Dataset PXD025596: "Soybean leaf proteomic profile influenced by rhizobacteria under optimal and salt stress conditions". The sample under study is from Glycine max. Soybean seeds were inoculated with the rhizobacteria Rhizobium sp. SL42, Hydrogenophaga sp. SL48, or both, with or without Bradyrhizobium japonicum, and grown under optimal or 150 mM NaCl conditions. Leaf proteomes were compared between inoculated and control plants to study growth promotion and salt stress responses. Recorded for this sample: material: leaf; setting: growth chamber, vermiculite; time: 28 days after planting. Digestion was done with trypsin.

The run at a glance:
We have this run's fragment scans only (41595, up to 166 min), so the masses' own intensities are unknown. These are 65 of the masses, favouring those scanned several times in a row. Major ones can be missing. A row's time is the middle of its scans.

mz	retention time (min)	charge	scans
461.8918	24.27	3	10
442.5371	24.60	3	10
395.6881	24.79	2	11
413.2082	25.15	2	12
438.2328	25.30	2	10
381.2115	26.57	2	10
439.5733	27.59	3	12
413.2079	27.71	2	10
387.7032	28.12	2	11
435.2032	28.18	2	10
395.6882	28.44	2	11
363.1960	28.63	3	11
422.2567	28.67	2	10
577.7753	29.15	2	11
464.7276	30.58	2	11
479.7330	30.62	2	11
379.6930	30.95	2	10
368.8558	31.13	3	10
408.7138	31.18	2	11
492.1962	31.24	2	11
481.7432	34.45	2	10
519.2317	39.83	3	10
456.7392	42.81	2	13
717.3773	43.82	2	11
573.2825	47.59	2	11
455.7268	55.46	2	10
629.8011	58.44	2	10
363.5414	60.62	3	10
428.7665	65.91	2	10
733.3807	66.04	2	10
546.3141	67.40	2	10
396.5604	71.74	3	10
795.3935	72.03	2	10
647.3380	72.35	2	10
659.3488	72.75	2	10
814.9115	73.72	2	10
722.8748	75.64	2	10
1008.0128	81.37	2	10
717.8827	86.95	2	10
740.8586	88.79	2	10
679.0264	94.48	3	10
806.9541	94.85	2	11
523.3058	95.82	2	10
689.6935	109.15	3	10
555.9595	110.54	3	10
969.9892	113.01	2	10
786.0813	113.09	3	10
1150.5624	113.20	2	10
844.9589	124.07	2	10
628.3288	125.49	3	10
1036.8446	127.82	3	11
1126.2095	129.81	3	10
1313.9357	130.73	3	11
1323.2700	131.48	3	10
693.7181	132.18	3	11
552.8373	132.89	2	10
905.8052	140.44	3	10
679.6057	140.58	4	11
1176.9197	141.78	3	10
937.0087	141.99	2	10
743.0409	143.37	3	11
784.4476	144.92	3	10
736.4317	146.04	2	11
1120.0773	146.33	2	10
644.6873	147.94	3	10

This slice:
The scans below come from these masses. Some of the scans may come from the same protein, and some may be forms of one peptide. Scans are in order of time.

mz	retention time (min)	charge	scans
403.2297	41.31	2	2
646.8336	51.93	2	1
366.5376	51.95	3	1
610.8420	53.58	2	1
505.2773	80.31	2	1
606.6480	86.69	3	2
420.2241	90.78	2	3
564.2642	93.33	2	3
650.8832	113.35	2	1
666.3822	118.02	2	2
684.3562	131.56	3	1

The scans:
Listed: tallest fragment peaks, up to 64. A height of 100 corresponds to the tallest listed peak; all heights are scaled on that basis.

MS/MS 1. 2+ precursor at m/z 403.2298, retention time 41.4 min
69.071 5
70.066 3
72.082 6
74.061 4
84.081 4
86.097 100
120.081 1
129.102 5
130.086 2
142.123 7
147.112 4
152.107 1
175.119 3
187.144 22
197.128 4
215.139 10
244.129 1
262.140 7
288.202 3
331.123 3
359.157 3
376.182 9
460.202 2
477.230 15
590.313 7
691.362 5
Explained peaks:
147.112: y1
262.140: y2
376.182: y3
477.230: y4
590.313: y5
691.362: y6
215.139: b2
129.102: y1-H2O
130.086: y1-NH3
244.129: y2-H2O
359.157: y3-NH3
460.202: y4-NH3
197.128: b2-H2O
187.144: a2
331.123: int TND
74.061: Imm-T
84.081: Imm-K-NH3
86.097: Imm-L/I
Top candidate: ITITNDK isolated at M+1 - 90%

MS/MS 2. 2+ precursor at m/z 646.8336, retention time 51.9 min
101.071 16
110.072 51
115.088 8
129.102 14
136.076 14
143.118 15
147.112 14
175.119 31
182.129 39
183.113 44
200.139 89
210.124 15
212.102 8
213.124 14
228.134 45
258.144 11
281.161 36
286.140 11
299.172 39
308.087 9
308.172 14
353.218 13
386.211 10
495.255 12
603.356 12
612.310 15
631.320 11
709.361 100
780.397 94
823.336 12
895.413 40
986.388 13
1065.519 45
Explained peaks:
175.119: y1
386.211: y3
612.310: y5
709.361: y6
780.397: y7
895.413: y8
1065.519: y10
228.134: b2
299.172: b3
210.124: b2-H2O
281.161: b3-H2O
495.255: b5-H2O
101.071: a1
200.139: a2
212.102: int NP
286.140: int AVD
Top candidate: QVAVDAPPENPR - 99%

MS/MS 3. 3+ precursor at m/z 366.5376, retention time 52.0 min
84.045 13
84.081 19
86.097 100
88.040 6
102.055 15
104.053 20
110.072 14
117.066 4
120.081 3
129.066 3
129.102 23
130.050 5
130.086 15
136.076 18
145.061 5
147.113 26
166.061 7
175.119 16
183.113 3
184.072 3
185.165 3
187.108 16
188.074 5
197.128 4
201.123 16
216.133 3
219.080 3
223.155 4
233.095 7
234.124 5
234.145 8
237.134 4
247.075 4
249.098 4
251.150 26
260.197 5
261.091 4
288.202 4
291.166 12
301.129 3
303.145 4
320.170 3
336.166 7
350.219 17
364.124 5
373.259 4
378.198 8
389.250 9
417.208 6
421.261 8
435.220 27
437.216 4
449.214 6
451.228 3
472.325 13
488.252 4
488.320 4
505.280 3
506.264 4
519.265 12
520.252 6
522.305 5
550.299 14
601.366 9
Explained peaks:
147.113: y1
234.145: y2
291.166: y3
378.198: y4
435.220: y5
251.150: b2
350.219: b3
421.261: b4
550.299: b5
129.102: y1-H2O
130.086: y1-NH3
216.133: y2-H2O
417.208: y5-H2O
223.155: a2
522.305: a5
117.066: int GS-CO
145.061: int GS
237.134: int HV
437.216: int HVAE
84.045: Imm-E-H2O
84.081: Imm-K-NH3
86.097: Imm-L/I
102.055: Imm-E
110.072: Imm-H
Top candidate: LHVAEIGSGSK - 99%

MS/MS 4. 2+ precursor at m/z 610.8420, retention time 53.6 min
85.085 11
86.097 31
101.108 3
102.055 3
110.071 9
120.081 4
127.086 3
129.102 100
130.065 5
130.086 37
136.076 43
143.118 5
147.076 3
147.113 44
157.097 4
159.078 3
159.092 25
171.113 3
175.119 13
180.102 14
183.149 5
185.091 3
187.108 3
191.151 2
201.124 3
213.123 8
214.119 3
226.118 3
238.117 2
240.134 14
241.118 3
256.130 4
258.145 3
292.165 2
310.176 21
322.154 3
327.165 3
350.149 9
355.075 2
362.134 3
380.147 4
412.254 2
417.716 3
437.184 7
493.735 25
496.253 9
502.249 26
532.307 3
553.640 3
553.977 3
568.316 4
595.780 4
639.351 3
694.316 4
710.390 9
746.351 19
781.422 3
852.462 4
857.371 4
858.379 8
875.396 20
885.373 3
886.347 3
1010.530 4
Explained peaks:
175.119: y1
568.316: y5
639.351: y6
710.390: y7
781.422: y8
852.462: y9
1010.530: y11
183.149: a2
86.097: Imm-L/I
Top candidate: LPSAAAAAPAPQR - 70%

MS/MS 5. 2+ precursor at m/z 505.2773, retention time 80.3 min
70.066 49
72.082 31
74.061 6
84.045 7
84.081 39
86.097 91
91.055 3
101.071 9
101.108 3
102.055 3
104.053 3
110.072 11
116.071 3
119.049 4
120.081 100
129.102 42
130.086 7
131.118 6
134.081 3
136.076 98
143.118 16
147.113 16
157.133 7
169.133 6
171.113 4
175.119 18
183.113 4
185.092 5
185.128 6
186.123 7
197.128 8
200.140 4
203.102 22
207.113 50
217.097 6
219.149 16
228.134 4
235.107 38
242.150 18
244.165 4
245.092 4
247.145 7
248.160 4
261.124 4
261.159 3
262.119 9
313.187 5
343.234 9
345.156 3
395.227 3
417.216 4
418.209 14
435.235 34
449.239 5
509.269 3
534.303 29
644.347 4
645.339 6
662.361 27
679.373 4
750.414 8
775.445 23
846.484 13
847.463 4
Explained peaks:
175.119: y1
435.235: y3
534.303: y4
662.361: y5
775.445: y6
846.484: y7
235.107: b2
418.209: y3-NH3
645.339: y5-NH3
217.097: b2-H2O
207.113: a2
157.133: int AL-CO
169.133: int VP-CO
185.128: int AL
197.128: int VP
200.140: int QV-CO
228.134: int QV
242.150: int LQ
261.124: int PY
313.187: int ALQ
70.066: Imm-P
72.082: Imm-V
84.045: Imm-Q-NH3
86.097: Imm-L/I
101.071: Imm-Q
136.076: Imm-Y
Top candidate: YALQVPYR - 99%
Likely interfering peptide: FNAGLNFTK, charge 2, m/z 506.26; its peaks: y1 147.113, y2 248.160, b2 262.119, y3 395.227, y4 509.269, y6 679.373, y7 750.414

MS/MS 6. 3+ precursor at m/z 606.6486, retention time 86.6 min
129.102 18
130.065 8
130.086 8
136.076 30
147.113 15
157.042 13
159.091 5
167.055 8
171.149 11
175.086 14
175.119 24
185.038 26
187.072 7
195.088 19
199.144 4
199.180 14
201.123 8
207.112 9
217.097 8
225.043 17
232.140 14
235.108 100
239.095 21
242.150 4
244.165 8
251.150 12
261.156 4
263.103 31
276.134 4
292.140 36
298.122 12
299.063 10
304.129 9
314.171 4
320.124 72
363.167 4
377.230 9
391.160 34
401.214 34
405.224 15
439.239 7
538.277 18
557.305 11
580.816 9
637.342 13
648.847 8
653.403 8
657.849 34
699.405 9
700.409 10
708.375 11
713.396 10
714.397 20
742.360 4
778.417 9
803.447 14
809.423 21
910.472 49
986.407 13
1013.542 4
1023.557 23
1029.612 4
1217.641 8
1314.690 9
Explained peaks:
175.119: y1
401.214: y3
538.277: y4
637.342: y5
708.375: y6
809.423: y7
910.472: y8
1023.557: y9
580.816: y10²⁺
1217.641: y11
1314.690: y12
657.849: y12²⁺
714.397: y13²⁺
778.417: y15²⁺
263.103: b2
320.124: b3
391.160: b4
648.847: y12-H2O²⁺
235.108: a2
363.167: a4
195.088: int GH
242.150: int GAI
251.150: int HL
276.134: int FGA
292.140: int PGH
405.224: int IPGH
Top candidate: DFGAIPGHLTTAVHPER - 99%

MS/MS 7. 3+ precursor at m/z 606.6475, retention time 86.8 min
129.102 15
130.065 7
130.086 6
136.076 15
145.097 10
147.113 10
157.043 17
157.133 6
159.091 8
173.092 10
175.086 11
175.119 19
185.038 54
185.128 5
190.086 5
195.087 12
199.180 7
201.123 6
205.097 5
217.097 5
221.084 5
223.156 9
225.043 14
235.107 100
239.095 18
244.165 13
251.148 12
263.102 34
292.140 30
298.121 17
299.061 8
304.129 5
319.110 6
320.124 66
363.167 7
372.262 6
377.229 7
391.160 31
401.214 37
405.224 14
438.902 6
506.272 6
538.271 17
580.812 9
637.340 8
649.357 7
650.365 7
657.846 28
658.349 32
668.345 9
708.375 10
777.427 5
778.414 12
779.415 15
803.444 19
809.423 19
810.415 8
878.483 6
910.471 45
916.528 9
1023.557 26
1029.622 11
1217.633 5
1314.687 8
Same precursor as scan 6 and at about the same time. The peaks in common include that scan's y7, y8, y9, y10²⁺, y11, y12, y12²⁺ and y15²⁺.
Explained peaks:
175.119: y1
401.214: y3
538.271: y4
637.340: y5
708.375: y6
809.423: y7
910.471: y8
1023.557: y9
580.812: y10²⁺
1217.633: y11
1314.687: y12
657.846: y12²⁺
778.414: y15²⁺
263.102: b2
320.124: b3
391.160: b4
235.107: a2
363.167: a4
145.097: int TA-CO
157.133: int AI-CO
173.092: int TA
185.128: int AI
195.087: int GH
205.097: int FG
223.156: int HL-CO
251.148: int HL
292.140: int PGH
405.224: int IPGH
506.272: int PGHLT
658.349: y12²⁺ M+1
Top candidate: DFGAIPGHLTTAVHPER - 99%

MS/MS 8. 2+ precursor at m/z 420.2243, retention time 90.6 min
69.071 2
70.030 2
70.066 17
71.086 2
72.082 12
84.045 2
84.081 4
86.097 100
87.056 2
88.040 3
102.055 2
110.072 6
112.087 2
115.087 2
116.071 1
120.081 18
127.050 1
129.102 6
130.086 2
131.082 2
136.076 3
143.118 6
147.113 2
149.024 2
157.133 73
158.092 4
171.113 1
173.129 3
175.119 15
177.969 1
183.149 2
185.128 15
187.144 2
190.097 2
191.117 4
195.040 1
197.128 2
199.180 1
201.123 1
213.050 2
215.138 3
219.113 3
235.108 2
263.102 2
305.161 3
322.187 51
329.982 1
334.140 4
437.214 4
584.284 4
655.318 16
Explained peaks:
175.119: y1
322.187: y2
437.214: y3
584.284: y4
655.318: y5
185.128: b2
158.092: y1-NH3
305.161: y2-NH3
157.133: a2
191.117: int AF-CO
219.113: int AF
235.108: int FD-CO
263.102: int FD
334.140: int AFD
86.097: Imm-L/I
88.040: Imm-D
112.087: Imm-R-NH3
120.081: Imm-F
Top candidate: AIAFDFR - 98%

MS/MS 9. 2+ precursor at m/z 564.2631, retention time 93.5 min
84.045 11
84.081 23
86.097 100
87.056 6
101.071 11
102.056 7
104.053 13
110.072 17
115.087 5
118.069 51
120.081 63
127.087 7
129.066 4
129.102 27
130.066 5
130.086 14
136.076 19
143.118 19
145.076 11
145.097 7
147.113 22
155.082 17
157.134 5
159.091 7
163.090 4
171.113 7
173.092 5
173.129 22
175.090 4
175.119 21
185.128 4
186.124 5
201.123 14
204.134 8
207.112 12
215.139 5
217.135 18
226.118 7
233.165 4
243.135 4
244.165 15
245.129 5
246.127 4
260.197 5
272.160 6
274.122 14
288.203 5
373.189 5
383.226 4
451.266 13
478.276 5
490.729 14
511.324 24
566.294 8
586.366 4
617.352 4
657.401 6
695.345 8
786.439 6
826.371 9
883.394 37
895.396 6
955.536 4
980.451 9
Explained peaks:
175.119: y1
288.203: y2
451.266: y3
566.294: y4
826.371: y6
883.394: y7
980.451: y8
490.729: y8²⁺
245.129: b2
217.135: a2
127.087: int PG-CO
155.082: int PG
84.045: Imm-E-H2O
86.097: Imm-L/I
102.056: Imm-E
104.053: Imm-M
120.081: Imm-F
136.076: Imm-Y
Top candidate: FPGMEDYIR - 99%

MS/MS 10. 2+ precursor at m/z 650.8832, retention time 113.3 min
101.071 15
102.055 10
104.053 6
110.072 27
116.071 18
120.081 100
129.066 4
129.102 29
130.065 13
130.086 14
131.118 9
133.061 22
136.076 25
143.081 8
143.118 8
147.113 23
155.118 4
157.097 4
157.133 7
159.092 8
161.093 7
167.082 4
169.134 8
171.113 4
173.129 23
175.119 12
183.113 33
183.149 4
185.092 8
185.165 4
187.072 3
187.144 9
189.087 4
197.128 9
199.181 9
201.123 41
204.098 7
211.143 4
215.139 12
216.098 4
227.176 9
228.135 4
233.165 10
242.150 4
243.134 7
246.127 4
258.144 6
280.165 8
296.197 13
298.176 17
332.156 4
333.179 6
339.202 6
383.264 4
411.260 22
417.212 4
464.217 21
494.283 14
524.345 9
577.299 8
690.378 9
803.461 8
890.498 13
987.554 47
Explained peaks:
147.113: y1
333.179: y3
464.217: y4
577.299: y5
690.378: y6
803.461: y7
890.498: y8
987.554: y9
494.283: y9²⁺
201.123: b2
411.260: b4
129.102: y1-H2O
130.086: y1-NH3
258.144: y2-H2O
183.113: b2-H2O
296.197: b3-H2O
173.129: a2
383.264: a4
280.165: int IPS-H2O
298.176: int IPS
524.345: int PSLLI
102.055: Imm-E
104.053: Imm-M
Top candidate: VTIPSLLIMGEK - 99%

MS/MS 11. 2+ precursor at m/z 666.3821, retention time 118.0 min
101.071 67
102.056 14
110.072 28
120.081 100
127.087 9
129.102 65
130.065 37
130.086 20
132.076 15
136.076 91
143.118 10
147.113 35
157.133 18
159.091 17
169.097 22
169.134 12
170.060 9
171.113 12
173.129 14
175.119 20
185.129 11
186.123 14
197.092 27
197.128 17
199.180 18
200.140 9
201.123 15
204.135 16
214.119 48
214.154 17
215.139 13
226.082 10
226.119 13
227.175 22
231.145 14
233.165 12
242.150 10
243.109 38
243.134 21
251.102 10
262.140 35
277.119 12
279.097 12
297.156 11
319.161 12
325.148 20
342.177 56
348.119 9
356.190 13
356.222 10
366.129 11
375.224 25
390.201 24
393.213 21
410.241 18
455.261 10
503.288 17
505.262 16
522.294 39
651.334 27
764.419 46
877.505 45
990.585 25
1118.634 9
Explained peaks:
147.113: y1
262.140: y2
375.224: y3
522.294: y4
651.334: y5
764.419: y6
877.505: y7
990.585: y8
1118.634: y9
214.119: b2
342.177: b3
455.261: b4
129.102: y1-H2O
130.086: y1-NH3
505.262: y4-NH3
197.092: b2-NH3
325.148: b3-NH3
186.123: a2
356.190: int NQL
390.201: int IEF
503.288: int IIEF
101.071: Imm-Q
102.056: Imm-E
120.081: Imm-F
Top candidate: VNQLIIEFLDK - 99%

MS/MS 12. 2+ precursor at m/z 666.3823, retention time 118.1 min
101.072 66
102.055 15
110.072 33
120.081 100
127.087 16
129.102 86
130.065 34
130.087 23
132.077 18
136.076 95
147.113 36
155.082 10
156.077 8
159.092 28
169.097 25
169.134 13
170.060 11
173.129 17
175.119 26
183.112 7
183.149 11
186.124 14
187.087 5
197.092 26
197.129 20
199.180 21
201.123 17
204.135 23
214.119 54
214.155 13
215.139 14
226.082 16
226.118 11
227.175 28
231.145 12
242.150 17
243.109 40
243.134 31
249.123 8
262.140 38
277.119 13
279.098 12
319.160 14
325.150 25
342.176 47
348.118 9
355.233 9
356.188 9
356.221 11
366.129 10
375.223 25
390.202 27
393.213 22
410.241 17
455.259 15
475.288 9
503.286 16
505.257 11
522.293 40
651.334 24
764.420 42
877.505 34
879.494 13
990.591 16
Same precursor as scan 11 and at about the same time. The peaks in common include scan 11's y1, y2, y3, y4, y5, y6, y7 and y8.
Explained peaks:
147.113: y1
262.140: y2
375.223: y3
522.293: y4
651.334: y5
764.420: y6
877.505: y7
990.591: y8
214.119: b2
342.176: b3
455.259: b4
129.102: y1-H2O
130.087: y1-NH3
197.092: b2-NH3
325.150: b3-NH3
186.124: a2
355.233: int QLI
356.221: int IIE
390.202: int IEF
503.286: int IIEF
101.072: Imm-Q
102.055: Imm-E
120.081: Imm-F
Top candidate: VNQLIIEFLDK - 99%

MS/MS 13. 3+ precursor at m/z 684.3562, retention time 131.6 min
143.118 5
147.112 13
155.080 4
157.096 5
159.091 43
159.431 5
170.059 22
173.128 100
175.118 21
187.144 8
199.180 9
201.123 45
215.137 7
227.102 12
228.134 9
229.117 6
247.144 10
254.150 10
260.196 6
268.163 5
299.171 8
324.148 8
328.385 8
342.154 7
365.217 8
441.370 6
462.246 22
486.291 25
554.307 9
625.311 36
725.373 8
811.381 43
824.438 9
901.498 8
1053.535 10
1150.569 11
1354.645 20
Explained peaks:
175.118: y1
462.246: y3
625.311: y4
811.381: y5
1053.535: y7
1150.569: y8
1354.645: y10
201.123: b2
901.498: b8
173.128: a2
227.102: int PE
247.144: int VF
342.154: int HGF
159.091: Imm-W
Top candidate: TVVFLHGFPEIWYTWR - 99%

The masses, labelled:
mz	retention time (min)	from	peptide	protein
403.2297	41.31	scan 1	ITITNDK isolated at M+1	Uncharacterized protein (A0A0R4J626)
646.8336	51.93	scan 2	QVAVDAPPENPR	WBb76L15.7
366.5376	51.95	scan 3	LHVAEIGSGSK	AB hydrolase-1 domain-containing protein (A0A0R0JUR8)
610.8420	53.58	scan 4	LPSAAAAAPAPQR (uncertain)	WBb76L15.7, if the peptide is right
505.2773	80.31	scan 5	YALQVPYR	AB hydrolase-1 domain-containing protein (A0A0R0JUR8)
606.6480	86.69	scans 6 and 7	DFGAIPGHLTTAVHPER	AB hydrolase-1 domain-containing protein (A0A0R0JUR8)
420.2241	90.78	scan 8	AIAFDFR	AB hydrolase-1 domain-containing protein (A0A0R0JUR8)
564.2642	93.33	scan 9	FPGMEDYIR	AB hydrolase-1 domain-containing protein (A0A0R0JUR8)
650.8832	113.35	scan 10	VTIPSLLIMGEK	AB hydrolase-1 domain-containing protein (A0A0R0JUR8)
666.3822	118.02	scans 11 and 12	VNQLIIEFLDK	AB hydrolase-1 domain-containing protein (A0A0R0JUR8)
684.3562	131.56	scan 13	TVVFLHGFPEIWYTWR	AB hydrolase-1 domain-containing protein (A0A0R0JUR8)

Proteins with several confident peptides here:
- Scans 3, 5, 6, 7, 8, 9, 10, 11, 12 and 13: 8 peptides of AB hydrolase-1 domain-containing protein (LOC100811690, A0A0R0JUR8). These scans cover residues 17-43, 56-62, 103-119, 226-233, 246-257, 263-271 and 302-312 of its 315 residues.